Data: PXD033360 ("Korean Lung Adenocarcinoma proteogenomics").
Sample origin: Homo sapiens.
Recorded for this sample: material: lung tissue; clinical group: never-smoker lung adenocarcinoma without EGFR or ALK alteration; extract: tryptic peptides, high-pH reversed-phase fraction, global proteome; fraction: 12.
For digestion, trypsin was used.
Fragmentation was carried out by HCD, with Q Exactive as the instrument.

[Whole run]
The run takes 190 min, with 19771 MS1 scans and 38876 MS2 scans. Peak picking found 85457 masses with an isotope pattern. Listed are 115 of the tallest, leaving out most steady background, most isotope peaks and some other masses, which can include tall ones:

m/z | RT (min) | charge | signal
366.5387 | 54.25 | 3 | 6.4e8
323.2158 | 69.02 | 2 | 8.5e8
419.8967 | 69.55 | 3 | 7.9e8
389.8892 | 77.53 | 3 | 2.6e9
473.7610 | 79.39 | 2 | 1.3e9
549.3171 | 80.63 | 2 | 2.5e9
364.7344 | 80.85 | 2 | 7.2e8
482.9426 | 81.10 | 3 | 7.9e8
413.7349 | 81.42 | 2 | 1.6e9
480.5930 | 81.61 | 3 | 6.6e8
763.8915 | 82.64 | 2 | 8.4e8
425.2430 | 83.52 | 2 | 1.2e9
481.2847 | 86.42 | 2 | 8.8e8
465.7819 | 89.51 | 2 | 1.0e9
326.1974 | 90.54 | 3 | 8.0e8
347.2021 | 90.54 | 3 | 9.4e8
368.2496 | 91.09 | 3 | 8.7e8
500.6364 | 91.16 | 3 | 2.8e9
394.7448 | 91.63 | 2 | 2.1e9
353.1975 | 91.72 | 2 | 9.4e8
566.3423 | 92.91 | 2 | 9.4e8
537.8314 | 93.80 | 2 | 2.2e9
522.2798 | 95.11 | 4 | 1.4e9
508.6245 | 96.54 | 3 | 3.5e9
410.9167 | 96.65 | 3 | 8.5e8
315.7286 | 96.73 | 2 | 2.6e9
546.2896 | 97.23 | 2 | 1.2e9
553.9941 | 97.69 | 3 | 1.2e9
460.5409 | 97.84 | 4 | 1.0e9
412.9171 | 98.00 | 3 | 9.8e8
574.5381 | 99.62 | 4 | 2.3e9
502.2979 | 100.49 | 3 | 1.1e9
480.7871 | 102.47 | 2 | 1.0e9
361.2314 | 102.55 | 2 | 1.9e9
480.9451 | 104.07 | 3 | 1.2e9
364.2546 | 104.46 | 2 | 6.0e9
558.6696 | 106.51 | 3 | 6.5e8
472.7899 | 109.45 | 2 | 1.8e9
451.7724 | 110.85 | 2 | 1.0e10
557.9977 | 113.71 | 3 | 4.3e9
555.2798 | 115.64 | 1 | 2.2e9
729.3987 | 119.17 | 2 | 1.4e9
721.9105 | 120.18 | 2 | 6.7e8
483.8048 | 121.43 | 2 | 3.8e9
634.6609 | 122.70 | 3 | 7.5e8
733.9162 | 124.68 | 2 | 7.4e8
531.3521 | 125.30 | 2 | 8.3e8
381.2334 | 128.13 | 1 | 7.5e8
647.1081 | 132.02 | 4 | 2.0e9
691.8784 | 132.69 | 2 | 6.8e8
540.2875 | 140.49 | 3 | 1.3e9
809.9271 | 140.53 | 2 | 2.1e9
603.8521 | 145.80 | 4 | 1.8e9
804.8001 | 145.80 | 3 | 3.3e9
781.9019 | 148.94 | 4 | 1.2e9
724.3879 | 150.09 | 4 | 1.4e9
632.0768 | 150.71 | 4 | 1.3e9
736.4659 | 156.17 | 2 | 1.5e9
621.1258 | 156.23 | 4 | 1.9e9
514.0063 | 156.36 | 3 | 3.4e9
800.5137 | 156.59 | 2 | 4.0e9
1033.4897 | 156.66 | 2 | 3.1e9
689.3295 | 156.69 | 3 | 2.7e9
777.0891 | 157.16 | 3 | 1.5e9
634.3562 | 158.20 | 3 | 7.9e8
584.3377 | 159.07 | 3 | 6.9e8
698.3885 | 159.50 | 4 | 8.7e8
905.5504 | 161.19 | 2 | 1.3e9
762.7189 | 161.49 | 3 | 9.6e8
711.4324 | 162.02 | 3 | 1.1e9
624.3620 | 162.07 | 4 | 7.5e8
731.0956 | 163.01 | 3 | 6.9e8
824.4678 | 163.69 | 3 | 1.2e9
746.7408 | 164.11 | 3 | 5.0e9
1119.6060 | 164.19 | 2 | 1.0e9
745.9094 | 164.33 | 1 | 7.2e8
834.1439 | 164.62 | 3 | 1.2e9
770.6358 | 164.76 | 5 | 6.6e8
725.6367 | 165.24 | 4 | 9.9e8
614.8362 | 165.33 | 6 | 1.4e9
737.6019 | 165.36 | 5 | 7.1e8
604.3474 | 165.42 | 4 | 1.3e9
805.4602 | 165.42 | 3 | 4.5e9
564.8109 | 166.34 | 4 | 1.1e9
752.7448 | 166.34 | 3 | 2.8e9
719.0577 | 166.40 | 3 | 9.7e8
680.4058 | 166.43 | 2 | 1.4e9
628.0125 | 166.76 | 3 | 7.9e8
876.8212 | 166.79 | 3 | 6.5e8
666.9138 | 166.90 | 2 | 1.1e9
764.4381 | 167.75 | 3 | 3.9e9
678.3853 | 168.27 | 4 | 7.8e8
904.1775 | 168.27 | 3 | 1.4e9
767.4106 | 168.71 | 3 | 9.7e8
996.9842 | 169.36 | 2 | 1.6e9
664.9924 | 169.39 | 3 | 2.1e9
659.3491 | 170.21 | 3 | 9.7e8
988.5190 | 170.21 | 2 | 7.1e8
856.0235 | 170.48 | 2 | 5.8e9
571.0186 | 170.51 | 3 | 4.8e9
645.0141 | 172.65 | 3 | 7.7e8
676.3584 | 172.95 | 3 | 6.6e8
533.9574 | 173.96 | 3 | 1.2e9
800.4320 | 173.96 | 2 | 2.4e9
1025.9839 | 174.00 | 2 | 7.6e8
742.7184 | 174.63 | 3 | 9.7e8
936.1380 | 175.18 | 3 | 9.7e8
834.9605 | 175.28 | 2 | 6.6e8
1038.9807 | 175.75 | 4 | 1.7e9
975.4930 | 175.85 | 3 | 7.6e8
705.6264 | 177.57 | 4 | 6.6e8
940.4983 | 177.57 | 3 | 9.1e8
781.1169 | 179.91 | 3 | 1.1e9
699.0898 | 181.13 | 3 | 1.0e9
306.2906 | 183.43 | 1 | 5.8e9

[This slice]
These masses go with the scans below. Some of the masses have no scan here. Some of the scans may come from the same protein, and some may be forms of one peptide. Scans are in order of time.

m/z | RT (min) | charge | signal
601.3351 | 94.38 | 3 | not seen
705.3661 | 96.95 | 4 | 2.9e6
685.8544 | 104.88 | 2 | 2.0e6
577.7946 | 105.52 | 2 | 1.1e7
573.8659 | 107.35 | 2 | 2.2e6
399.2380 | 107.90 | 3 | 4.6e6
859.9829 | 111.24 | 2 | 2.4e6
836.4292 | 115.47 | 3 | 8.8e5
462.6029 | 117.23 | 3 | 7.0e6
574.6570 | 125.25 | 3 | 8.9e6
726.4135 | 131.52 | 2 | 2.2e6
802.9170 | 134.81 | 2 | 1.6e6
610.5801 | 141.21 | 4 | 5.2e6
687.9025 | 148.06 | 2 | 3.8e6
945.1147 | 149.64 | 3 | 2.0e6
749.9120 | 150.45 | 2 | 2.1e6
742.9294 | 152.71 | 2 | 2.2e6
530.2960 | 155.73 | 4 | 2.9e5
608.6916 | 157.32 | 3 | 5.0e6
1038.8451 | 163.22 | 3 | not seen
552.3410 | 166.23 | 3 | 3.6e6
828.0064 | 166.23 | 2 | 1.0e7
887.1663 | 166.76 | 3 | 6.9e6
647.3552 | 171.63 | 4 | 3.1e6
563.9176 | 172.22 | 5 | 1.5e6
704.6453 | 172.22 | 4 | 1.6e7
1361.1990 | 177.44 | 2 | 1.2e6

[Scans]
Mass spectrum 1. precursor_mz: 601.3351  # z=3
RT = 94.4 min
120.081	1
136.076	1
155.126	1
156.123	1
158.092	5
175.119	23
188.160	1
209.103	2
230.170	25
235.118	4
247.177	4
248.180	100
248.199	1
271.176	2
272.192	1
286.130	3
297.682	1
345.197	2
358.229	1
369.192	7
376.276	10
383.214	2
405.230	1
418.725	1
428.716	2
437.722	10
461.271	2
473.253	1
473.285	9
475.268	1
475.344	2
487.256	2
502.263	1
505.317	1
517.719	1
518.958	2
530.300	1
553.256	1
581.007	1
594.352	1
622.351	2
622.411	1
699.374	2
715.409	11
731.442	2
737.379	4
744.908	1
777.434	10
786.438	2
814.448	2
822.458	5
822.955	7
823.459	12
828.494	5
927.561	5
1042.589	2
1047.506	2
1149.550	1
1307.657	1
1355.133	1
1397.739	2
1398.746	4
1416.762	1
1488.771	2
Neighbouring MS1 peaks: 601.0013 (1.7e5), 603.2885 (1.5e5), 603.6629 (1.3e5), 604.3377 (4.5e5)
Identified fragments:
m/z 175.119: y1 +R
m/z 473.285: y5
m/z 715.409: y7 +LE
m/z 828.494: y8 +I
m/z 927.561: y9 +V
m/z 1042.589: y10 +D
m/z 622.351: b4
m/z 437.722: b6^2+ +HD
m/z 487.256: b7^2+ +V
m/z 158.092: y1-NH3
m/z 271.176: y2-NH3
m/z 1416.762: y14-H2O
m/z 428.716: b6-H2O^2+
m/z 594.352: a4
m/z 230.170: cleaved tag
Peptide: [+229.1629]-HPSAHDVILEGAGLR selected as M+1
Match confidence: 0.99
Protein: Laminin subunit gamma-2 (LAMC2, Q13753)

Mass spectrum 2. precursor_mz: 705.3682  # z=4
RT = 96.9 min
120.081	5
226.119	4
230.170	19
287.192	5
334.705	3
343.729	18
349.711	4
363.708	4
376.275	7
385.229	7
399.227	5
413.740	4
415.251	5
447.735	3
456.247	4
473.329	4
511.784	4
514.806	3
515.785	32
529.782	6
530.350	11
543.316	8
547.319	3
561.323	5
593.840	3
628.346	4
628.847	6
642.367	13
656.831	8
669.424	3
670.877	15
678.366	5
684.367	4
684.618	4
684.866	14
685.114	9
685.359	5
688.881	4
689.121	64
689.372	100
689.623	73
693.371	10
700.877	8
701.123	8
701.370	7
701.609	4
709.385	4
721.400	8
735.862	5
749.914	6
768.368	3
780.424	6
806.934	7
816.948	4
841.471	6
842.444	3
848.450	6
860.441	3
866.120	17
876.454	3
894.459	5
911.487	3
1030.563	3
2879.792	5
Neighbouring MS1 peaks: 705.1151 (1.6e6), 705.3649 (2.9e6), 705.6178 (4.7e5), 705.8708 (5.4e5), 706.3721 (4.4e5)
Identified fragments:
m/z 376.275: y1 +K[+229.1629]
m/z 473.329: y2 +P
m/z 530.350: y3 +G
m/z 343.729: y4^2+ +R
m/z 514.806: y8^2+
m/z 543.316: y9^2+ +G
m/z 593.840: y10^2+ +T
m/z 642.367: y11^2+ +P
m/z 670.877: y12^2+ +G
m/z 721.400: y13^2+ +T
m/z 806.934: y15^2+ +GN
m/z 287.192: b1 +[+229.1629]-G
m/z 363.708: b5^2+
m/z 911.487: b7 +QG
m/z 456.247: b7^2+
m/z 529.782: b8^2+ +F
m/z 669.424: y4-NH3
m/z 841.471: y6-NH3
m/z 709.385: b5-NH3
m/z 894.459: b7-NH3
m/z 447.735: b7-NH3^2+
m/z 689.121: prec-CH4SO^4+
m/z 120.081: imm F
m/z 230.170: cleaved tag
m/z 689.372: prec-CH4SO^4+ isotope
m/z 689.623: prec-CH4SO^4+ 2nd isotope
Peptide: [+229.1629]-GPRGEQGFM[+15.9949]GNTGPTGAVGDRGPK[+229.1629] selected as M+1
Match confidence: 0.98
Protein: Collagen alpha-2(IV) chain (COL4A2, P08572)

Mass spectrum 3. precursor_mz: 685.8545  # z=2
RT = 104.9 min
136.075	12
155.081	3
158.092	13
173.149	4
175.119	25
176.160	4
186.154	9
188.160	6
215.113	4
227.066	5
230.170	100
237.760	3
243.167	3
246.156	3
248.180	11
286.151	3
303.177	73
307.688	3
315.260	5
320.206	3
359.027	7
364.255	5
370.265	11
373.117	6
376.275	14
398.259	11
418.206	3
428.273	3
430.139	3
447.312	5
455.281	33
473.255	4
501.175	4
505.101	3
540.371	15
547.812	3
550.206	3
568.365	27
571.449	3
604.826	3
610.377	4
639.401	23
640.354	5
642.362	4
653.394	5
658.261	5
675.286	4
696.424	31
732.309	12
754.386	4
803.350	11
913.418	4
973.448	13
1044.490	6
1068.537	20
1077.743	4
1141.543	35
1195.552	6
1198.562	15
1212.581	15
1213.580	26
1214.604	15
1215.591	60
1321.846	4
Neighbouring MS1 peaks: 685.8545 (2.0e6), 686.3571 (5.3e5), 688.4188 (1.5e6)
Identified fragments:
m/z 175.119: y1 +R
m/z 303.177: y3 +AG
m/z 418.206: y4 +D
m/z 675.286: y6 +PC[+57.0215]
m/z 732.309: y7 +G
m/z 803.350: y8 +A
m/z 973.448: y10 +GI
m/z 1044.490: y11 +A
m/z 398.259: b2 +[+229.1629]-PA
m/z 455.281: b3 +G
m/z 568.365: b4 +I
m/z 639.401: b5 +A
m/z 696.424: b6 +G
m/z 1068.537: b9 +PC[+57.0215]D
m/z 158.092: y1-NH3
m/z 215.113: y2-NH3
m/z 286.151: y3-NH3
m/z 658.261: y6-NH3
m/z 370.265: a2
m/z 540.371: a4
m/z 155.081: int(GP)
m/z 373.117: int(PC[+57.0215]D)
m/z 430.139: int(GPC[+57.0215]D)
m/z 501.175: int(PC[+57.0215]DAG)
m/z 230.170: cleaved tag
Peptide: [+229.1629]-PAGIAGPC[+57.0215]DAGR
Match confidence: 0.99
Protein: Laminin subunit gamma-2 (LAMC2, Q13753)

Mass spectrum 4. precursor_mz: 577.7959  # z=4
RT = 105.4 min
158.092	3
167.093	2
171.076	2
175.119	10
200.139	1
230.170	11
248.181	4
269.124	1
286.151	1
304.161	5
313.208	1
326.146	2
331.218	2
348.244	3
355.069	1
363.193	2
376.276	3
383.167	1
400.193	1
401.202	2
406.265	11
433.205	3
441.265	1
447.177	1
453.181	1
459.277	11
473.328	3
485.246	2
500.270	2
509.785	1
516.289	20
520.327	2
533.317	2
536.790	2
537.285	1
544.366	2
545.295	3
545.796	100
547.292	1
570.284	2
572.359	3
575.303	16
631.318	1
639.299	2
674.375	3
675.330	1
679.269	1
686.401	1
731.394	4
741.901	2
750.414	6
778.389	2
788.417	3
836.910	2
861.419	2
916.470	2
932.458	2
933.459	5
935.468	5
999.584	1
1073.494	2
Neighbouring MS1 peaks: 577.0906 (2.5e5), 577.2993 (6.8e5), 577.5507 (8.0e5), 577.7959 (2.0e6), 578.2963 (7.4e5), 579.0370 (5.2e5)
Identified fragments:
m/z 175.119: y1 +R
m/z 304.161: y2 +E
m/z 433.205: y3 +E
m/z 675.330: y5 +EL
m/z 331.218: b1 +[+229.1629]-T
m/z 459.277: b2 +Q
m/z 572.359: b3 +I
m/z 686.401: b4 +N
m/z 158.092: y1-NH3
m/z 286.151: y2-H2O
m/z 1073.494: y9-CH4SO
m/z 441.265: b2-H2O
m/z 544.366: a3
m/z 230.170: cleaved tag
Peptide: [+229.1629]-TQINSQLRPM[+15.9949]MSELEER selected as M+1
Match confidence: 0.50
Other possibilities: [+229.1629]-TQINSQLRPMM[+15.9949]SELEER selected as M+1, probability 0.35
The site of the modification is ambiguous.
Protein: Laminin subunit gamma-2 (LAMC2, Q13753)

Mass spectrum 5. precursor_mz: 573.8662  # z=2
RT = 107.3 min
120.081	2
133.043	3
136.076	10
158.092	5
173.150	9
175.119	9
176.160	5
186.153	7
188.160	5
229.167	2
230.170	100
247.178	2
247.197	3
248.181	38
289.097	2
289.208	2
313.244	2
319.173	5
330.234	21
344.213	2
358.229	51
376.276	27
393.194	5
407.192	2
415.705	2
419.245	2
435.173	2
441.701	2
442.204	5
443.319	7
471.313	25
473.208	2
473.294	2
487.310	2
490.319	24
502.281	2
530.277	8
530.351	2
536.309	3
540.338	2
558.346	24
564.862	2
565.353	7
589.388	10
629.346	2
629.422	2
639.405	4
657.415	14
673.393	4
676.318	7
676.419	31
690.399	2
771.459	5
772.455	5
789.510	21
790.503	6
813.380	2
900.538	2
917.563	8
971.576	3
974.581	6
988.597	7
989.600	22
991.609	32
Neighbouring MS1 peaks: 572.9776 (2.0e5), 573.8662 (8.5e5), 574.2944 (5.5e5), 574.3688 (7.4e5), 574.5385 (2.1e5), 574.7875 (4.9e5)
Identified fragments: no ion series assigned
Peptide: unidentified

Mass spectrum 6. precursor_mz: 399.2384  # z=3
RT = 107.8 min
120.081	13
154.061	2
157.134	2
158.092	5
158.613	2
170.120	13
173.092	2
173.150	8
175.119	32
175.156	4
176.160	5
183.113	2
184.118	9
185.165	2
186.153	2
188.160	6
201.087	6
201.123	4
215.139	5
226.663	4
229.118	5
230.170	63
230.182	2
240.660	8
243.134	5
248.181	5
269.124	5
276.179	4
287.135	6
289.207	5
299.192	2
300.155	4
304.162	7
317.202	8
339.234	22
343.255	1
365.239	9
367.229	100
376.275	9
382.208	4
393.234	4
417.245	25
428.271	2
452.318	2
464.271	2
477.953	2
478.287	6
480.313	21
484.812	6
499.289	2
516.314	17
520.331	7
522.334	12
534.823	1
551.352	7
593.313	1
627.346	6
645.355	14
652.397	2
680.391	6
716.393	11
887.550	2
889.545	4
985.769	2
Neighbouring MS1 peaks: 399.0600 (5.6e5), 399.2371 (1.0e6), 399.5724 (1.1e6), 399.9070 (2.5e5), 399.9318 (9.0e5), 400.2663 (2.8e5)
Identified fragments:
m/z 175.119: y1 +R
m/z 304.162: y2 +E
m/z 417.245: y3 +L
m/z 516.314: y4 +V
m/z 645.355: y5 +E
m/z 716.393: y6 +A
m/z 367.229: b1 +[+229.1629]-H
m/z 184.118: b1^2+
m/z 480.313: b2 +L
m/z 240.660: b2^2+
m/z 551.352: b3 +A
m/z 276.179: b3^2+
m/z 680.391: b4 +E
m/z 158.092: y1-NH3
m/z 287.135: y2-NH3
m/z 499.289: y4-NH3
m/z 627.346: y5-H2O
m/z 339.234: a1
m/z 452.318: a2
m/z 652.397: a4
m/z 393.234: prec-H2O^3+
m/z 173.092: int(AE-CO)
m/z 201.087: int(AE)
m/z 201.123: int(EV-CO)
m/z 215.139: int(LE-CO)
m/z 229.118: int(EV)
m/z 243.134: int(LE)
m/z 300.155: int(AEV)
m/z 230.170: cleaved tag
Peptide: [+229.1629]-HLAEVLER
Match confidence: 0.99
Protein: E3 ubiquitin-protein ligase BRE1A (RNF20, Q5VTR2)

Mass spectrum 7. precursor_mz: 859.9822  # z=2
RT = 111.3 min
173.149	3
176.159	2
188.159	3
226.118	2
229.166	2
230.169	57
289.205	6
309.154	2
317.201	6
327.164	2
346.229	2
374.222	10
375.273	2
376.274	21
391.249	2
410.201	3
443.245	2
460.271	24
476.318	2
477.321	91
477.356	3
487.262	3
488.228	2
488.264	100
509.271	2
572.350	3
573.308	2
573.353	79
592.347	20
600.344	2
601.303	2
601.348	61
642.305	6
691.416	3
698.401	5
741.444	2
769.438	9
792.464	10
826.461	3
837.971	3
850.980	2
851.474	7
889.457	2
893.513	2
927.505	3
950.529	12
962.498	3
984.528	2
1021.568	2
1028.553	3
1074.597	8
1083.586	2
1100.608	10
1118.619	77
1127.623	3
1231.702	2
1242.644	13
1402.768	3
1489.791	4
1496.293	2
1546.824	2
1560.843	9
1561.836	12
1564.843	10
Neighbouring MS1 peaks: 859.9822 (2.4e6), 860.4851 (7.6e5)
Identified fragments:
m/z 376.274: y1 +K[+229.1629]
m/z 477.321: y2 +T
m/z 592.347: y3 +D
m/z 691.416: y4 +V
m/z 792.464: y5 +T
m/z 893.513: y6 +T
m/z 950.529: y7 +G
m/z 1021.568: y8 +A
m/z 1118.619: y9 +P
m/z 1231.702: y10 +I
m/z 1402.768: y12 +GN
m/z 317.201: b1 +[+229.1629]-S
m/z 374.222: b2 +G
m/z 488.264: b3 +N
m/z 601.348: b4 +I
m/z 698.401: b5 +P
m/z 769.438: b6 +A
m/z 826.461: b7 +G
m/z 927.505: b8 +T
m/z 1028.553: b9 +T
m/z 1127.623: b10 +V
m/z 1242.644: b11 +D
m/z 1100.608: y9-H2O
m/z 289.205: a1
m/z 346.229: a2
m/z 460.271: a3
m/z 573.353: a4
m/z 741.444: a6
m/z 850.980: prec-H2O^2+
m/z 851.474: prec-NH3^2+
m/z 226.118: int(PAG)
m/z 327.164: int(PAGT)
m/z 230.169: cleaved tag
Peptide: [+229.1629]-SGNIPAGTTVDTK[+229.1629]
Match confidence: 0.90
Protein: Protein argonaute-2 (AGO2, Q9UKV8)

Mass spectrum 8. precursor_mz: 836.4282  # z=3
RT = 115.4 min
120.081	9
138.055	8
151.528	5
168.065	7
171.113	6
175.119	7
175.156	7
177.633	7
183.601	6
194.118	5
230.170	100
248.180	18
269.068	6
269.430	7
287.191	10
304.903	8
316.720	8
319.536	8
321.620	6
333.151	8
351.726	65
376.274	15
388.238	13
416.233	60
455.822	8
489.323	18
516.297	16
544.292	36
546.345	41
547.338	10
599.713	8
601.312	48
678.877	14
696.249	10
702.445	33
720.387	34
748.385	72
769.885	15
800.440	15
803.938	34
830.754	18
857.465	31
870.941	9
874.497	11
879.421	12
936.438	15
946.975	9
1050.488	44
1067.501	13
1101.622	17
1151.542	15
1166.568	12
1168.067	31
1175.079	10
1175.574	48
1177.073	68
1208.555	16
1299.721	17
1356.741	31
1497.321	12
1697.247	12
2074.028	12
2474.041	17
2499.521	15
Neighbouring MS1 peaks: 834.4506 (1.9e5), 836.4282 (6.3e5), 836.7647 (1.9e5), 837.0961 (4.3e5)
Identified fragments:
m/z 376.274: y1 +K[+229.1629]
m/z 489.323: y2 +P[+15.9949]
m/z 546.345: y3 +G
m/z 702.445: y4 +R
m/z 351.726: y4^2+
m/z 874.497: y6 +GD
m/z 1101.622: y9 +GAV
m/z 1299.721: y11 +PT
m/z 1356.741: y12 +G
m/z 678.877: y12^2+
m/z 287.191: b1 +[+229.1629]-G
m/z 416.233: b2 +E
m/z 544.292: b3 +Q
m/z 601.312: b4 +G
m/z 748.385: b5 +F
m/z 879.421: b6 +M
m/z 936.438: b7 +G
m/z 1050.488: b8 +N
m/z 1151.542: b9 +T
m/z 1208.555: b10 +G
m/z 800.440: y5-NH3
m/z 857.465: y6-NH3
m/z 720.387: y13-H2O^2+
m/z 2074.028: y19-H2O
m/z 388.238: a2
m/z 516.297: a3
m/z 830.754: prec-NH3^3+
m/z 171.113: int(AV)
m/z 120.081: imm F
m/z 230.170: cleaved tag
Peptide: [+229.1629]-GEQGFMGNTGPTGAVGDRGP[+15.9949]K[+229.1629]
Match confidence: 0.90
Protein: Collagen alpha-2(IV) chain (COL4A2, P08572)

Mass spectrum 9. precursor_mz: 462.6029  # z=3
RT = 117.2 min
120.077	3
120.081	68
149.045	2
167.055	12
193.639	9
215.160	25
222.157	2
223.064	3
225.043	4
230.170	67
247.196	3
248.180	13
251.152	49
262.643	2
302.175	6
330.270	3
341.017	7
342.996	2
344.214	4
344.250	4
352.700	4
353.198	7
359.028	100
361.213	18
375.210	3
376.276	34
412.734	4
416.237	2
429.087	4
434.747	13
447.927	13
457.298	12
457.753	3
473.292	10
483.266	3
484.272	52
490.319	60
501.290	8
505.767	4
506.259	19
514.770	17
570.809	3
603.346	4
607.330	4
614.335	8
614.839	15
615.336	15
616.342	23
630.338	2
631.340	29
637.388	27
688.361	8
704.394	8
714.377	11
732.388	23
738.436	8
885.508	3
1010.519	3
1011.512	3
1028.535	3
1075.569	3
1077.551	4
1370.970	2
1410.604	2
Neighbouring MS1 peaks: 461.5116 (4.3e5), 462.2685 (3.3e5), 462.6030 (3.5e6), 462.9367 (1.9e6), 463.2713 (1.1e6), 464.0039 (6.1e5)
Identified fragments:
m/z 376.276: y1 +K[+229.1629]
m/z 490.319: y2 +N
m/z 637.388: y3 +F
m/z 738.436: y4 +T
m/z 885.508: y5 +F
m/z 193.639: b1^2+ +[+229.1629]-R
m/z 251.152: b2^2+ +D
m/z 375.210: b4^2+ +FT
m/z 1010.519: b6 +FN
m/z 505.767: b6^2+
m/z 473.292: y2-NH3
m/z 434.747: y5-NH3^2+
m/z 484.272: b2-NH3
m/z 631.340: b3-NH3
m/z 732.388: b4-NH3
m/z 120.081: imm F
m/z 230.170: cleaved tag
Peptide: [+229.1629]-RDFTFNK[+229.1629]
Match confidence: 0.99
Protein: Lysosomal alpha-glucosidase (GAA, P10253)

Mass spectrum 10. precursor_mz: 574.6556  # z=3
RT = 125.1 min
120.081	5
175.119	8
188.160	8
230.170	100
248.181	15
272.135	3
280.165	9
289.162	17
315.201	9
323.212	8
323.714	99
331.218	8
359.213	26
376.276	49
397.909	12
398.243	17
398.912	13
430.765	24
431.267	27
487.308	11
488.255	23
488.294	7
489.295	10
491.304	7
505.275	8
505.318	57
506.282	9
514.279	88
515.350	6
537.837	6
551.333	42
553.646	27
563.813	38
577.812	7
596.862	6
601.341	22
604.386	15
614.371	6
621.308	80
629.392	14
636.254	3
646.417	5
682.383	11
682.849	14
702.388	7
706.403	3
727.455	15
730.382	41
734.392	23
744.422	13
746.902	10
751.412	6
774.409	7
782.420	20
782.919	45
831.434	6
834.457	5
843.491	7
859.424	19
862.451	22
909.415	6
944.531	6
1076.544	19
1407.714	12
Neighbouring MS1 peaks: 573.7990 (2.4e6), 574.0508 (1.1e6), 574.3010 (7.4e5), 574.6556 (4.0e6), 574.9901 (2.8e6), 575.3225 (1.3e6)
Identified fragments:
m/z 376.276: y1 +K[+229.1629]
m/z 646.417: y3 +NR
m/z 323.714: y3^2+
m/z 430.765: y5^2+ +VD
m/z 551.333: y7^2+ +LQ
m/z 682.383: y9^2+ +FD
m/z 359.213: b1 +[+229.1629]-E
m/z 506.282: b2 +F
m/z 621.308: b3 +D
m/z 734.392: b4 +L
m/z 862.451: b5 +Q
m/z 1076.544: b7 +VD
m/z 515.350: y2-NH3
m/z 629.392: y3-NH3
m/z 315.201: y3-NH3^2+
m/z 744.422: y4-NH3
m/z 843.491: y5-NH3
m/z 331.218: a1
m/z 834.457: a5
m/z 120.081: imm F
m/z 230.170: cleaved tag
Peptide: [+229.1629]-EFDLQVDNRK[+229.1629]
Match confidence: 0.99
Protein: Laminin subunit gamma-2 (LAMC2, Q13753)

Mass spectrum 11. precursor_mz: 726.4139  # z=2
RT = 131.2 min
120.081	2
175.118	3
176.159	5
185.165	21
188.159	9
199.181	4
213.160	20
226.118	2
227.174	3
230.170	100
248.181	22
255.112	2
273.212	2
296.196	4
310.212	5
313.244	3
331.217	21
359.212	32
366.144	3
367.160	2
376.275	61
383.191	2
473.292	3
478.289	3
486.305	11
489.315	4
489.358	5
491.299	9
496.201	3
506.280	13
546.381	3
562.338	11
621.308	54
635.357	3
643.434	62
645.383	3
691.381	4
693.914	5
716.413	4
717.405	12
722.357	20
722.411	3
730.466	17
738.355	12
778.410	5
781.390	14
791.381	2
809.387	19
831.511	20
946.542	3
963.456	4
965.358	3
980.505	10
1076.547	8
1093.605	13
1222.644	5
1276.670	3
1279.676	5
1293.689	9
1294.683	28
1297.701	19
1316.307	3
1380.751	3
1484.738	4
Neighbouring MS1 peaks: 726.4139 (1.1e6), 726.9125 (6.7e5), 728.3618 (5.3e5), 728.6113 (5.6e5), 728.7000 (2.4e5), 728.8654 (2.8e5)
Identified fragments:
m/z 376.275: y1 +K[+229.1629]
m/z 489.358: y2 +L
m/z 546.381: y3 +G
m/z 643.434: y4 +P
m/z 730.466: y5 +S
m/z 831.511: y6 +T
m/z 946.542: y7 +D
m/z 1093.605: y8 +F
m/z 359.212: b1 +[+229.1629]-E
m/z 506.280: b2 +F
m/z 621.308: b3 +D
m/z 722.357: b4 +T
m/z 809.387: b5 +S
m/z 963.456: b7 +PG
m/z 1076.547: b8 +L
m/z 791.381: b5-H2O
m/z 331.217: a1
m/z 478.289: a2
m/z 781.390: a5
m/z 717.405: prec-H2O^2+
m/z 120.081: imm F
m/z 230.170: cleaved tag
Peptide: [+229.1629]-EFDTSPGLK[+229.1629]
Match confidence: 0.99
Protein: Brefeldin A-inhibited guanine nucleotide-exchange protein 3 (ARFGEF3, Q5TH69)

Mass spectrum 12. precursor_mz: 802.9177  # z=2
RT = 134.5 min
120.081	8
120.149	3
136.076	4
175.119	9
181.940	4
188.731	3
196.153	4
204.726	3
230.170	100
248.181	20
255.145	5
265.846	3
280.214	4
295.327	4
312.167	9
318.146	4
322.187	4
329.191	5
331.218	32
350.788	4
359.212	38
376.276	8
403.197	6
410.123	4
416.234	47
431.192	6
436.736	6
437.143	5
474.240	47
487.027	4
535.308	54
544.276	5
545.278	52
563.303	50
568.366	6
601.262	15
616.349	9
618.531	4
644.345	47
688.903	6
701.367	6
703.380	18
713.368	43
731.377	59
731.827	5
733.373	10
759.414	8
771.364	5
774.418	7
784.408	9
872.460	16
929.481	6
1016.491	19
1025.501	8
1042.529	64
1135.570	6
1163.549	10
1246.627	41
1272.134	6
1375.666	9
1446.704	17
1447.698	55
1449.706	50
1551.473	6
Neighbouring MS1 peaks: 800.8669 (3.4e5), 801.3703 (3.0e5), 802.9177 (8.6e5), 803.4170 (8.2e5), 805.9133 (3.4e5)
Identified fragments:
m/z 175.119: y1 +R
m/z 329.191: y3 +GP
m/z 759.414: y7
m/z 872.460: y8 +P[+15.9949]
m/z 436.736: y8^2+
m/z 929.481: y9 +G
m/z 1042.529: y10 +P[+15.9949]
m/z 1246.627: y12 +GF
m/z 359.212: b1 +[+229.1629]-E
m/z 416.234: b2 +G
m/z 563.303: b3 +F
m/z 733.373: b5 +P[+15.9949]G
m/z 1016.491: b8 +P[+15.9949]P[+15.9949]G
m/z 1163.549: b9 +F
m/z 255.145: y2-NH3
m/z 312.167: y3-NH3
m/z 1025.501: y10-NH3
m/z 331.218: a1
m/z 535.308: a3
m/z 318.146: int(GFP[+15.9949])
m/z 431.192: int(FP[+15.9949]GP[+15.9949])
m/z 544.276: int(P[+15.9949]P[+15.9949]GFI)
m/z 601.262: int(P[+15.9949]GP[+15.9949]P[+15.9949]GF)
m/z 120.081: imm F
m/z 230.170: cleaved tag
Peptide: [+229.1629]-EGFP[+15.9949]GP[+15.9949]P[+15.9949]GFIGPR
Match confidence: 0.75
Protein: Collagen alpha-2(IV) chain (COL4A2, P08572), if the peptide is right

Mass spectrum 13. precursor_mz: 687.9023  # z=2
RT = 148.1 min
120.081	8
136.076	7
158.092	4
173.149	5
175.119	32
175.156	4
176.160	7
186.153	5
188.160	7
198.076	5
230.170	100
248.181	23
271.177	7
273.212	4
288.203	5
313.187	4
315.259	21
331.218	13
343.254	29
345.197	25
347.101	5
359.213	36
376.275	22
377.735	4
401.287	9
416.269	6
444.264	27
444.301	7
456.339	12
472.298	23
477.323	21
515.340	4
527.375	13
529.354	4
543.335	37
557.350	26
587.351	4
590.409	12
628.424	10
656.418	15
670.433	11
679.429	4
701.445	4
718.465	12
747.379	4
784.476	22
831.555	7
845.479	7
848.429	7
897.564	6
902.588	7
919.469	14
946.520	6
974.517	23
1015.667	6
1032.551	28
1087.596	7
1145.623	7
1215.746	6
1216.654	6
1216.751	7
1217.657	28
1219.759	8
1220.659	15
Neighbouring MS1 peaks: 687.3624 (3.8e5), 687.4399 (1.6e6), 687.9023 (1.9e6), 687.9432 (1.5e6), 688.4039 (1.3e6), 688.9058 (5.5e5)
Identified fragments:
m/z 175.119: y1 +R
m/z 288.203: y2 +L
m/z 401.287: y3 +L
m/z 587.351: y5 +GE
m/z 747.379: y6 +C[+57.0215]
m/z 848.429: y7 +T
m/z 919.469: y8 +A
m/z 1032.551: y9 +I
m/z 343.254: b1 +[+229.1629]-I
m/z 456.339: b2 +I
m/z 527.375: b3 +A
m/z 628.424: b4 +T
m/z 845.479: b6 +C[+57.0215]G
m/z 974.517: b7 +E
m/z 1087.596: b8 +L
m/z 158.092: y1-NH3
m/z 271.177: y2-NH3
m/z 315.259: a1
m/z 946.520: a7
m/z 347.101: int(C[+57.0215]GE)
m/z 230.170: cleaved tag
Peptide: [+229.1629]-IIATC[+57.0215]GELLR
Match confidence: 0.99
Protein: Conserved oligomeric Golgi complex subunit 7 (COG7, P83436)

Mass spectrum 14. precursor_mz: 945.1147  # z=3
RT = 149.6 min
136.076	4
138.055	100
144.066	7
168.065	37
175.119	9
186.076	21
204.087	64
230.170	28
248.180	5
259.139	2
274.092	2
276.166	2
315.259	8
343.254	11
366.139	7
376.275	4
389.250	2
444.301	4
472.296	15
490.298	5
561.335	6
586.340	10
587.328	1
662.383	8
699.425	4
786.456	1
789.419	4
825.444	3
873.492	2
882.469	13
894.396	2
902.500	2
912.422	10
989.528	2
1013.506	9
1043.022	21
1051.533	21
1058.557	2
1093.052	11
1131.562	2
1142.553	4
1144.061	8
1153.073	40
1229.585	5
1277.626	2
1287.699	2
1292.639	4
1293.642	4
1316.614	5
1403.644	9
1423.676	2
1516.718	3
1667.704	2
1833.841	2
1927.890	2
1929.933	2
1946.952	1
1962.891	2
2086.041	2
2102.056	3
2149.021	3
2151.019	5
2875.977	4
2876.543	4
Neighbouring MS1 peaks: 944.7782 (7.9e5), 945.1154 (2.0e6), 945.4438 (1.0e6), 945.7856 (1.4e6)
Identified fragments:
m/z 175.119: y1 +R
m/z 276.166: y2 +T
m/z 389.250: y3 +L
m/z 490.298: y4 +T
m/z 561.335: y5 +A
m/z 662.383: y6 +T
m/z 825.444: y7 +Y
m/z 882.469: y8 +G
m/z 1013.506: y9 +M
m/z 1142.553: y10 +E
m/z 1229.585: y11 +S
m/z 1316.614: y12 +S
m/z 1403.644: y13 +S
m/z 1516.718: y14 +L
m/z 343.254: b1 +[+229.1629]-L
m/z 472.296: b2 +E
m/z 586.340: b3 +N
m/z 699.425: b4 +L
m/z 786.456: b5 +S
m/z 873.492: b6 +S
m/z 1277.626: b10
m/z 259.139: y2-NH3
m/z 315.259: a1
m/z 444.301: a2
m/z 138.055: ox HexNAc fragment
m/z 144.066: ox HexNAc fragment
m/z 168.065: ox HexNAc-2H2O
m/z 186.076: ox HexNAc-H2O
m/z 204.087: ox HexNAc
m/z 366.139: ox HexHexNAc
m/z 1051.533: Y0^2+
m/z 1153.073: Y1^2+
m/z 2102.056: Y0
m/z 136.076: imm Y
m/z 230.170: cleaved tag
Peptide: [+229.1629]-LEN[+730.2644]LSSSEMGYTATLTR selected as M+1
Match confidence: 0.90
Protein: Lysosomal alpha-glucosidase (GAA, P10253)

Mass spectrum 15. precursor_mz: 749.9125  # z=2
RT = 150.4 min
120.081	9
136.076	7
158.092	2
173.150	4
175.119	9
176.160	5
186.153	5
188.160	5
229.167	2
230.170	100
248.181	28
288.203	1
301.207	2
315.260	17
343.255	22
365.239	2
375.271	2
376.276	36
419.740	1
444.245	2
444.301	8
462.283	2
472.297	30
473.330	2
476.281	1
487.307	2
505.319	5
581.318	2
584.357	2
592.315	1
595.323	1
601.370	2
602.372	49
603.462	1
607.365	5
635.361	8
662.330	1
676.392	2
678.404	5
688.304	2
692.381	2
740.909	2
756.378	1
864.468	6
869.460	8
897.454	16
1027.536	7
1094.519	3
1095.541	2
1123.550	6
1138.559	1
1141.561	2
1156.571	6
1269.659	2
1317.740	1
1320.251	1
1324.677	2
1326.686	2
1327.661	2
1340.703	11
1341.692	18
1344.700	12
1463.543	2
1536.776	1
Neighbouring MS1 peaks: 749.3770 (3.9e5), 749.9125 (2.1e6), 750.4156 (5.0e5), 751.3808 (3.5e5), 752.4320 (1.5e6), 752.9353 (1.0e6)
Identified fragments:
m/z 376.276: y1 +K[+229.1629]
m/z 505.319: y2 +E
m/z 602.372: y3 +P
m/z 864.468: y5 +DF
m/z 1027.536: y6 +Y
m/z 1156.571: y7 +E
m/z 343.255: b1 +[+229.1629]-L
m/z 472.297: b2 +E
m/z 635.361: b3 +Y
m/z 897.454: b5 +DF
m/z 1123.550: b7 +PE
m/z 487.307: y2-H2O
m/z 584.357: y3-H2O
m/z 1138.559: y7-H2O
m/z 315.260: a1
m/z 444.301: a2
m/z 607.365: a3
m/z 869.460: a5
m/z 740.909: prec-H2O^2+
m/z 120.081: imm F
m/z 136.076: imm Y
m/z 230.170: cleaved tag
Peptide: [+229.1629]-LEYDFPEK[+229.1629]
Match confidence: 0.99
Protein: 3-phosphoinositide-dependent protein kinase 1 (PDPK1, O15530) (or a close relative)

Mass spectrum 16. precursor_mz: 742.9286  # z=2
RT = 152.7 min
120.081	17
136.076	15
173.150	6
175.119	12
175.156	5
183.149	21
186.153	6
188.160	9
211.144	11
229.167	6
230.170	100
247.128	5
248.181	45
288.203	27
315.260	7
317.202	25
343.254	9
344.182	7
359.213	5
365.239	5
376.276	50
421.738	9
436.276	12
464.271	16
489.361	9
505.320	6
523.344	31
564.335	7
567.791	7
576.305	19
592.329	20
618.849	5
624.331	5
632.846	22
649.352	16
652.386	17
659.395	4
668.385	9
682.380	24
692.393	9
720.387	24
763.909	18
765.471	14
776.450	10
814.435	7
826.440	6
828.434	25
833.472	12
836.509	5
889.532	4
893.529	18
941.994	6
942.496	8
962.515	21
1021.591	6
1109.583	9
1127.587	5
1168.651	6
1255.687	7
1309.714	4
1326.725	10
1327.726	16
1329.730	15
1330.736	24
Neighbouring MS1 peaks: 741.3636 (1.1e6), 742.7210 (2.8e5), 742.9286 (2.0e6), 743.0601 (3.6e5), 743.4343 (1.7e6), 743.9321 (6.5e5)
Identified fragments:
m/z 376.276: y1 +K[+229.1629]
m/z 523.344: y2 +F
m/z 652.386: y3 +E
m/z 765.471: y4 +L
m/z 836.509: y5 +A
m/z 893.529: y6 +G
m/z 1021.591: y7 +Q
m/z 1168.651: y8 +F
m/z 317.202: b1 +[+229.1629]-S
m/z 464.271: b2 +F
m/z 592.329: b3 +Q
m/z 649.352: b4 +G
m/z 720.387: b5 +A
m/z 833.472: b6 +L
m/z 962.515: b7 +E
m/z 1109.583: b8 +F
m/z 436.276: a2
m/z 564.335: a3
m/z 692.393: a5
m/z 120.081: imm F
m/z 230.170: cleaved tag
Peptide: [+229.1629]-SFQGALEFK[+229.1629]
Match confidence: 0.99
Protein: ATP-binding cassette sub-family B member 10, mitochondrial (ABCB10, Q9NRK6)

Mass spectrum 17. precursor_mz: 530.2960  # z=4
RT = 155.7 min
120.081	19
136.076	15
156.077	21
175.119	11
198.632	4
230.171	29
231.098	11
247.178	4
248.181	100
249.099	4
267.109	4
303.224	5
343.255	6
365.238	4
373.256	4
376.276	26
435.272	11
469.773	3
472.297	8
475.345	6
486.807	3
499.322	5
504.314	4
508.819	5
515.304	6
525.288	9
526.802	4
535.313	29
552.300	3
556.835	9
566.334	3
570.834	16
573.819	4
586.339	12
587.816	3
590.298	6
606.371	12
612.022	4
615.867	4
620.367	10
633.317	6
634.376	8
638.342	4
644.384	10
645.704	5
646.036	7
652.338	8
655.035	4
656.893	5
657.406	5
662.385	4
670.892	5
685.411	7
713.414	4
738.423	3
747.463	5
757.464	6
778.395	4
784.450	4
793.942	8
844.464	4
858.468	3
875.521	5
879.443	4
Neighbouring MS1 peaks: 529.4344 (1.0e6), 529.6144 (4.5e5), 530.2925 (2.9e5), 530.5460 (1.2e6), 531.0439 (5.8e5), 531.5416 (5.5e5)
Identified fragments:
m/z 175.119: y1 +R
m/z 435.272: y3 +FL
m/z 343.255: b1 +[+229.1629]-L
m/z 713.414: b4 +NQQ
m/z 784.450: b5 +A
m/z 525.288: b7^2+ +HQ
m/z 120.081: imm F
m/z 230.171: cleaved tag
Peptide: [+229.1629]-LNQQAHQLAFDSVFLR selected as M+2
Match confidence: 0.50
Protein: Conserved oligomeric Golgi complex subunit 7 (COG7, P83436), if the peptide is right

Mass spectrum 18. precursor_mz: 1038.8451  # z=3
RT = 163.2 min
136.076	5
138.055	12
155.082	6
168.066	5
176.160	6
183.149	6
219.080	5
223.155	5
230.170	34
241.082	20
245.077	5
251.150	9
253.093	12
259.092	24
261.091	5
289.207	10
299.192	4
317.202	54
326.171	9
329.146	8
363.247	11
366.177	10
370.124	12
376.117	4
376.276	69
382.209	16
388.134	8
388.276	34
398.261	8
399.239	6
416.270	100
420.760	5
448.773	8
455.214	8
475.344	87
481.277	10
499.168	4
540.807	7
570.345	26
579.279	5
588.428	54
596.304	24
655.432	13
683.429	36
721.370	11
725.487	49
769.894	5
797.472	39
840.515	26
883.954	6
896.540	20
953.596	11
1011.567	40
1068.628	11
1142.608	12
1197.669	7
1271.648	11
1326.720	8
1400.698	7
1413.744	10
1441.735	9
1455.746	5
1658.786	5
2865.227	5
Identified fragments:
m/z 376.276: y1 +K[+229.1629]
m/z 475.344: y2 +V
m/z 588.428: y3 +L
m/z 725.487: y4 +H
m/z 363.247: y4^2+
m/z 840.515: y5 +D
m/z 420.760: y5^2+
m/z 953.596: y6 +I
m/z 1068.628: y7 +D
m/z 1197.669: y8 +E
m/z 1326.720: y9 +E
m/z 1455.746: y10 +E
m/z 317.202: b1 +[+229.1629]-S
m/z 416.270: b2 +V
m/z 570.345: b4 +PG
m/z 683.429: b5 +L
m/z 797.472: b6 +N
m/z 896.540: b7 +V
m/z 1011.567: b8 +D
m/z 1142.608: b9 +M
m/z 1271.648: b10 +E
m/z 1400.698: b11 +E
m/z 1658.786: b13 +EE
m/z 398.261: b2-H2O
m/z 289.207: a1
m/z 388.276: a2
m/z 655.432: a5
m/z 155.082: int(PG)
m/z 223.155: int(HL-CO)
m/z 241.082: int(EE-H2O)
m/z 245.077: int(ED)
m/z 251.150: int(HL)
m/z 253.093: int(DH)
m/z 259.092: int(EE)
m/z 261.091: int(ME)
m/z 329.146: int(NVD)
m/z 366.177: int(IDH)
m/z 370.124: int(EEE-H2O)
m/z 376.117: int(DME)
m/z 382.209: int(PGLN)
m/z 388.134: int(EEE)
m/z 481.277: int(PGLNV)
m/z 596.304: int(PGLNVD)
m/z 230.170: cleaved tag
Peptide: [+229.1629]-SVPGLNVDMEEEEEEEDIDHLVK[+229.1629] selected as M+1
Match confidence: 0.99
Protein: Synaptotagmin-like protein 4 (SYTL4, Q96C24)

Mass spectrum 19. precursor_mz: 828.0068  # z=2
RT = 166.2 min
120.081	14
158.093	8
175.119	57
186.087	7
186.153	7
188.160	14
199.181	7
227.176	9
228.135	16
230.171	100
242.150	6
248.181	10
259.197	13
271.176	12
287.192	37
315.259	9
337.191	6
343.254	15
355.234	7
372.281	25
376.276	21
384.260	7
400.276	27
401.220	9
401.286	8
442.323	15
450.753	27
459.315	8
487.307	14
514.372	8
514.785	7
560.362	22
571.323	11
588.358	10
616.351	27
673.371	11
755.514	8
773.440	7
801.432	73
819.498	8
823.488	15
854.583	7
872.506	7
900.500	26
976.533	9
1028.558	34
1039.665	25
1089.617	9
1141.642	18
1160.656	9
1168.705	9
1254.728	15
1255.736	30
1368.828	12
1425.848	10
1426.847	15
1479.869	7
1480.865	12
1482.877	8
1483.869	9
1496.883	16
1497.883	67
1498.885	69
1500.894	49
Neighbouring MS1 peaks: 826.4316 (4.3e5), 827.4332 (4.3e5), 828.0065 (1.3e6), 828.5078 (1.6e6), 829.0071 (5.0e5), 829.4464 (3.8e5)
Identified fragments:
m/z 175.119: y1 +R
m/z 401.286: y3 +LL
m/z 514.372: y4 +L
m/z 755.514: y6 +QL
m/z 854.583: y7 +V
m/z 1039.665: y9 +GQ
m/z 1168.705: y10 +E
m/z 1255.736: y11 +S
m/z 1368.828: y12 +L
m/z 287.192: b1 +[+229.1629]-G
m/z 400.276: b2 +L
m/z 487.307: b3 +S
m/z 616.351: b4 +E
m/z 673.371: b5 +G
m/z 801.432: b6 +Q
m/z 900.500: b7 +V
m/z 1028.558: b8 +Q
m/z 1141.642: b9 +L
m/z 1254.728: b10 +L
m/z 158.093: y1-NH3
m/z 271.176: y2-NH3
m/z 384.260: y3-NH3
m/z 259.197: a1
m/z 372.281: a2
m/z 459.315: a3
m/z 588.358: a4
m/z 773.440: a6
m/z 872.506: a7
m/z 819.498: prec-NH3^2+
m/z 186.087: int(GQ)
m/z 199.181: int(LL-CO)
m/z 227.176: int(LL)
m/z 228.135: int(QV)
m/z 242.150: int(QL)
m/z 355.234: int(QLL)
m/z 230.171: cleaved tag
Peptide: [+229.1629]-GLSEGQVQLLLLR
Match confidence: 0.99
Protein: Brefeldin A-inhibited guanine nucleotide-exchange protein 3 (ARFGEF3, Q5TH69)

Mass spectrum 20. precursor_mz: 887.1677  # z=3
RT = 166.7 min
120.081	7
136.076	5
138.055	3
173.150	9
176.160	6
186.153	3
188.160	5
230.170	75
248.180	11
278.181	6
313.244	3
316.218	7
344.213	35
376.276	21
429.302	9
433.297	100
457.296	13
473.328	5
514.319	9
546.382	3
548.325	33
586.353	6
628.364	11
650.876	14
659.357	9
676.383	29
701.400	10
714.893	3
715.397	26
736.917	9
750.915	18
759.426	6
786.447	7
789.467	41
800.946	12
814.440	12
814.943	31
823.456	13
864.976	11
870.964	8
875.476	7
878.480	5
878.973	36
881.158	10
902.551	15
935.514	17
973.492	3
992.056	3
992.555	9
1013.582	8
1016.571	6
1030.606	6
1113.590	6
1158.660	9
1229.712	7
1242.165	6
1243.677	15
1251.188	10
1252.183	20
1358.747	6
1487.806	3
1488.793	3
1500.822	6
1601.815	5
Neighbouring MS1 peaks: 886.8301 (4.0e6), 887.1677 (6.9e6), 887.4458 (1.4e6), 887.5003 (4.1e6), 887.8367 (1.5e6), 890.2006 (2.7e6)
Identified fragments:
m/z 376.276: y1 +K[+229.1629]
m/z 433.297: y2 +G
m/z 548.325: y3 +N[+0.9840]
m/z 676.383: y4 +Q
m/z 789.467: y5 +L
m/z 902.551: y6 +L
m/z 1030.606: y7 +Q
m/z 1158.660: y8 +Q
m/z 1229.712: y9 +A
m/z 1358.747: y10 +E
m/z 344.213: b1 +[+229.1629]-N
m/z 457.296: b2 +L
m/z 514.319: b3 +G
m/z 628.364: b4 +N
m/z 814.440: b5 +W
m/z 586.353: b6^2+ +K[+229.1629]
m/z 650.876: b7^2+ +E
m/z 715.397: b8^2+ +E
m/z 1500.822: b9 +A
m/z 750.915: b9^2+
m/z 814.943: b10^2+ +Q
m/z 878.973: b11^2+ +Q
m/z 935.514: b12^2+ +L
m/z 992.056: b13^2+ +L
m/z 1113.590: b15^2+ +QN[+0.9840]
m/z 659.357: y4-NH3
m/z 1013.582: y7-NH3
m/z 316.218: a1
m/z 429.302: a2
m/z 786.447: a5
m/z 881.158: prec-NH3^3+
m/z 230.170: cleaved tag
m/z 992.555: b13^2+ isotope
Peptide: [+229.1629]-NLGNWK[+229.1629]EEAQQLLQN[+0.9840]GK[+229.1629] selected as M+1
Match confidence: 0.90
Protein: Laminin subunit gamma-2 (LAMC2, Q13753)

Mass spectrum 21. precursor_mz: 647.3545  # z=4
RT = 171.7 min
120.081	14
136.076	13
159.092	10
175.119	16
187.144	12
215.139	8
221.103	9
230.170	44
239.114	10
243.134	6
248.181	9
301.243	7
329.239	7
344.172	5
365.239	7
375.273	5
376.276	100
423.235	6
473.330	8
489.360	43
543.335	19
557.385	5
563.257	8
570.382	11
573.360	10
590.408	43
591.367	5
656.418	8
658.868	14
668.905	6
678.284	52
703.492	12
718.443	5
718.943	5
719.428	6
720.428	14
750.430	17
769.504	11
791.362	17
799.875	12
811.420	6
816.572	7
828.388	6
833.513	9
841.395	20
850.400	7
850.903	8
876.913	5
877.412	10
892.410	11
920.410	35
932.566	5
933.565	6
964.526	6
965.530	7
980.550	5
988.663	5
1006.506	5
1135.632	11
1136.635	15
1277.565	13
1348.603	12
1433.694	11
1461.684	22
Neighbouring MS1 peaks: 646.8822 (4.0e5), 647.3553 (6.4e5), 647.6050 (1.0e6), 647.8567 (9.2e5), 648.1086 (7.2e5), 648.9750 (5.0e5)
Identified fragments:
m/z 376.276: y1 +K[+229.1629]
m/z 489.360: y2 +L
m/z 590.408: y3 +T
m/z 703.492: y4 +L
m/z 816.572: y5 +I
m/z 988.663: y7 +TA
m/z 563.257: b4
m/z 678.284: b5 +D
m/z 791.362: b6 +L
m/z 920.410: b7 +E
m/z 1277.565: b10 +LED
m/z 1348.603: b11 +A
m/z 1461.684: b12 +I
m/z 799.875: b13^2+ +H
m/z 850.400: b14^2+ +T
m/z 841.395: b14-H2O^2+
m/z 876.913: b15-H2O^2+
m/z 877.412: b15-NH3^2+
m/z 892.410: a7
m/z 1433.694: a12
m/z 187.144: int(LT-CO)
m/z 215.139: int(LT)
m/z 221.103: int(HT-H2O)
m/z 239.114: int(HT)
m/z 243.134: int(LE)
m/z 423.235: int(AIHT)
m/z 136.076: imm Y
m/z 230.170: cleaved tag
m/z 850.903: b14^2+ isotope
Peptide: RYNEDLELEDAIHTAILTLK[+229.1629]
Match confidence: 0.99
Protein: Proteasome subunit alpha type-2 (PSMA2, P25787)

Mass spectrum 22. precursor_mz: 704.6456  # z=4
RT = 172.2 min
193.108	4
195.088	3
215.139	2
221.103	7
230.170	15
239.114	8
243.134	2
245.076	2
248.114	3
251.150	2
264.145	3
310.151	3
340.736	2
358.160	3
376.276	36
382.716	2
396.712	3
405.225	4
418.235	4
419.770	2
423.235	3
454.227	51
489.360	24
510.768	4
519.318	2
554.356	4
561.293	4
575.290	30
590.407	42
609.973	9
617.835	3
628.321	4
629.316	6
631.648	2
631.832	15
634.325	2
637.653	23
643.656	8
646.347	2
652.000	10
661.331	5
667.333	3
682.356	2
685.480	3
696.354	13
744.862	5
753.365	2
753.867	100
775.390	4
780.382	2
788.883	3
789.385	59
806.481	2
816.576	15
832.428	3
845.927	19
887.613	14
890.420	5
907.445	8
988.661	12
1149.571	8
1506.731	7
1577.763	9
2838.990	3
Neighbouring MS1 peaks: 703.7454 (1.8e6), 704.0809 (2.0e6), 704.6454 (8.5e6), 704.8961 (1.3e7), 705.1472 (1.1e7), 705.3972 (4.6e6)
Against scan 21, the neutral mass is about 229.16 Da heavier. Recurring here: scan 21's y1, y2, y3, y5 and y7. Moved by the same mass: that scan's b5 to 907.445, b7 to 1149.571, b10 to 1506.731, b11 to 1577.763.
Identified fragments:
m/z 376.276: y1 +K[+229.1629]
m/z 489.360: y2 +L
m/z 590.407: y3 +T
m/z 816.576: y5 +IL
m/z 887.613: y6 +A
m/z 988.661: y7 +T
m/z 396.712: b4^2+
m/z 907.445: b5 +D
m/z 454.227: b5^2+
m/z 510.768: b6^2+ +L
m/z 1149.571: b7 +E
m/z 575.290: b7^2+
m/z 631.832: b8^2+ +L
m/z 696.354: b9^2+ +E
m/z 1506.731: b10 +D
m/z 753.867: b10^2+
m/z 1577.763: b11 +A
m/z 789.385: b11^2+
m/z 845.927: b12^2+ +I
m/z 609.973: b13^3+ +H
m/z 643.656: b14^3+ +T
m/z 667.333: b15^3+ +A
m/z 685.480: y4-H2O
m/z 554.356: y8-H2O^2+
m/z 646.347: b3-NH3
m/z 775.390: b4-NH3
m/z 890.420: b5-NH3
m/z 744.862: b10-H2O^2+
m/z 780.382: b11-H2O^2+
m/z 215.139: int(LT)
m/z 221.103: int(HT-H2O)
m/z 239.114: int(HT)
m/z 243.134: int(LE)
m/z 245.076: int(ED)
m/z 251.150: int(IH)
m/z 310.151: int(HTA)
m/z 358.160: int(EDL)
m/z 423.235: int(AIHT)
m/z 230.170: cleaved tag
Peptide: [+229.1629]-RYNEDLELEDAIHTAILTLK[+229.1629]
Match confidence: 0.99
Protein: Proteasome subunit alpha type-2 (PSMA2, P25787)

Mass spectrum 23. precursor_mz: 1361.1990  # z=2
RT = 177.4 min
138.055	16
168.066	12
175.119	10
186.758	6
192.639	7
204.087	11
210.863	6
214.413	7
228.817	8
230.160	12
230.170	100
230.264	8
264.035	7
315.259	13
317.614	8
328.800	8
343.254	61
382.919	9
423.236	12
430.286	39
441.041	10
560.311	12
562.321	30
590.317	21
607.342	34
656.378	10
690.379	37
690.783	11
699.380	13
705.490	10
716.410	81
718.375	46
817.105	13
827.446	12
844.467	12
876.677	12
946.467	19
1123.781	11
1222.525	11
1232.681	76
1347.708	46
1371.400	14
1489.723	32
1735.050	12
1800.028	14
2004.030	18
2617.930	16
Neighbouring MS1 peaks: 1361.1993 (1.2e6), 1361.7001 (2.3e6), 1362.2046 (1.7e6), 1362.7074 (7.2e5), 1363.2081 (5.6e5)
Identified fragments:
m/z 175.119: y1 +R
m/z 423.236: y3 +TF
m/z 716.410: y6 +PPV
m/z 844.467: y7 +Q
m/z 1232.681: y10 +FQL
m/z 1347.708: y11 +D
m/z 2004.030: y17
m/z 343.254: b1 +[+229.1629]-L
m/z 430.286: b2 +S
m/z 590.317: b3 +C[+57.0215]
m/z 718.375: b4 +Q
m/z 946.467: b6 +PM
m/z 1489.723: b11
m/z 699.380: y6-NH3
m/z 827.446: y7-NH3
m/z 315.259: a1
m/z 562.321: a3
m/z 690.379: a4
m/z 230.170: cleaved tag
Peptide: [+229.1629]-LSC[+57.0215]QPMLSLDDFQLQPPVTFR
Match confidence: 0.99
Protein: Nucleoplasmin-3 (NPM3, O75607)

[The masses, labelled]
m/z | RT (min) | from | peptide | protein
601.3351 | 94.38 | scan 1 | [+229.1629]-HPSAHDVILEGAGLR selected as M+1 | LAMC2
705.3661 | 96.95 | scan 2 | [+229.1629]-GPRGEQGFM[+15.9949]GNTGPTGAVGDRGPK[+229.1629] selected as M+1 | COL4A2
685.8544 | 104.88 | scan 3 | [+229.1629]-PAGIAGPC[+57.0215]DAGR | LAMC2
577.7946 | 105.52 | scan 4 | [+229.1629]-TQINSQLRPM[+15.9949]MSELEER selected as M+1 (site uncertain) | LAMC2
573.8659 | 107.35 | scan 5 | no label | -
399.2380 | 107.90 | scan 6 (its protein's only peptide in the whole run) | [+229.1629]-HLAEVLER | RNF20 (rests on one peptide)
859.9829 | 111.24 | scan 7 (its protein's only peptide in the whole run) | [+229.1629]-SGNIPAGTTVDTK[+229.1629] | AGO2 (rests on one peptide)
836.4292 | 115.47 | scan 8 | [+229.1629]-GEQGFMGNTGPTGAVGDRGP[+15.9949]K[+229.1629] | COL4A2
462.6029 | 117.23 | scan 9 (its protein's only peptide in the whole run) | [+229.1629]-RDFTFNK[+229.1629] | GAA (rests on one peptide)
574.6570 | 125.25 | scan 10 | [+229.1629]-EFDLQVDNRK[+229.1629] | LAMC2
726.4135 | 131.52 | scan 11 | [+229.1629]-EFDTSPGLK[+229.1629] | ARFGEF3
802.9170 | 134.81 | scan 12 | [+229.1629]-EGFP[+15.9949]GP[+15.9949]P[+15.9949]GFIGPR (uncertain) | COL4A2, if the peptide is right
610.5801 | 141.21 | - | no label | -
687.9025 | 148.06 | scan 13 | [+229.1629]-IIATC[+57.0215]GELLR | COG7
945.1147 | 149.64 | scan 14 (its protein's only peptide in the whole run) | [+229.1629]-LEN[+730.2644]LSSSEMGYTATLTR selected as M+1 | GAA (rests on one peptide)
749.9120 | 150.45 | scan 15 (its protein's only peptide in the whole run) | [+229.1629]-LEYDFPEK[+229.1629] | PDPK1 (or a close relative) (rests on one peptide)
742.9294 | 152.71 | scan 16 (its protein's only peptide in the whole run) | [+229.1629]-SFQGALEFK[+229.1629] | ABCB10 (rests on one peptide)
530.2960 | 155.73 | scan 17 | [+229.1629]-LNQQAHQLAFDSVFLR selected as M+2 (only a guess) | COG7, if the peptide is right
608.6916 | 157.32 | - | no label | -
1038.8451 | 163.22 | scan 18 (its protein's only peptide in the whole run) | [+229.1629]-SVPGLNVDMEEEEEEEDIDHLVK[+229.1629] selected as M+1 | SYTL4 (rests on one peptide)
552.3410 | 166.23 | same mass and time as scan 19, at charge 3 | [+229.1629]-GLSEGQVQLLLLR | ARFGEF3
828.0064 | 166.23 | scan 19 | [+229.1629]-GLSEGQVQLLLLR | ARFGEF3
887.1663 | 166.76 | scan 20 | [+229.1629]-NLGNWK[+229.1629]EEAQQLLQN[+0.9840]GK[+229.1629] selected as M+1 | LAMC2
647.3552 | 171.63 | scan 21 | RYNEDLELEDAIHTAILTLK[+229.1629] | PSMA2
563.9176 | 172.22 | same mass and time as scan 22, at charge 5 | [+229.1629]-RYNEDLELEDAIHTAILTLK[+229.1629] | PSMA2
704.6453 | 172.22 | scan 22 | [+229.1629]-RYNEDLELEDAIHTAILTLK[+229.1629] | PSMA2
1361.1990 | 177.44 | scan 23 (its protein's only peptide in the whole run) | [+229.1629]-LSC[+57.0215]QPMLSLDDFQLQPPVTFR | NPM3 (rests on one peptide)

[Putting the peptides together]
- Scans 1, 3, 4, 10 and 20: 5 peptides of Laminin subunit gamma-2 (LAMC2, Q13753). These scans cover residues 143-154, 281-295, 898-914, 957-966 and 1132-1148 of its 1193 residues.
- Scans 2 and 8: 2 peptides of Collagen alpha-2(IV) chain (COL4A2, P08572). These scans cover residues 1347-1370 of its 1712 residues. Scan 12 may belong here too.
- Scans 9 and 14: 2 peptides of Lysosomal alpha-glucosidase (GAA, P10253). These scans cover residues 138-154 and 412-418 of its 952 residues.
- Scans 11 and 19: 2 peptides of Brefeldin A-inhibited guanine nucleotide-exchange protein 3 (ARFGEF3, Q5TH69). These scans cover residues 445-457 and 1783-1791 of its 2177 residues.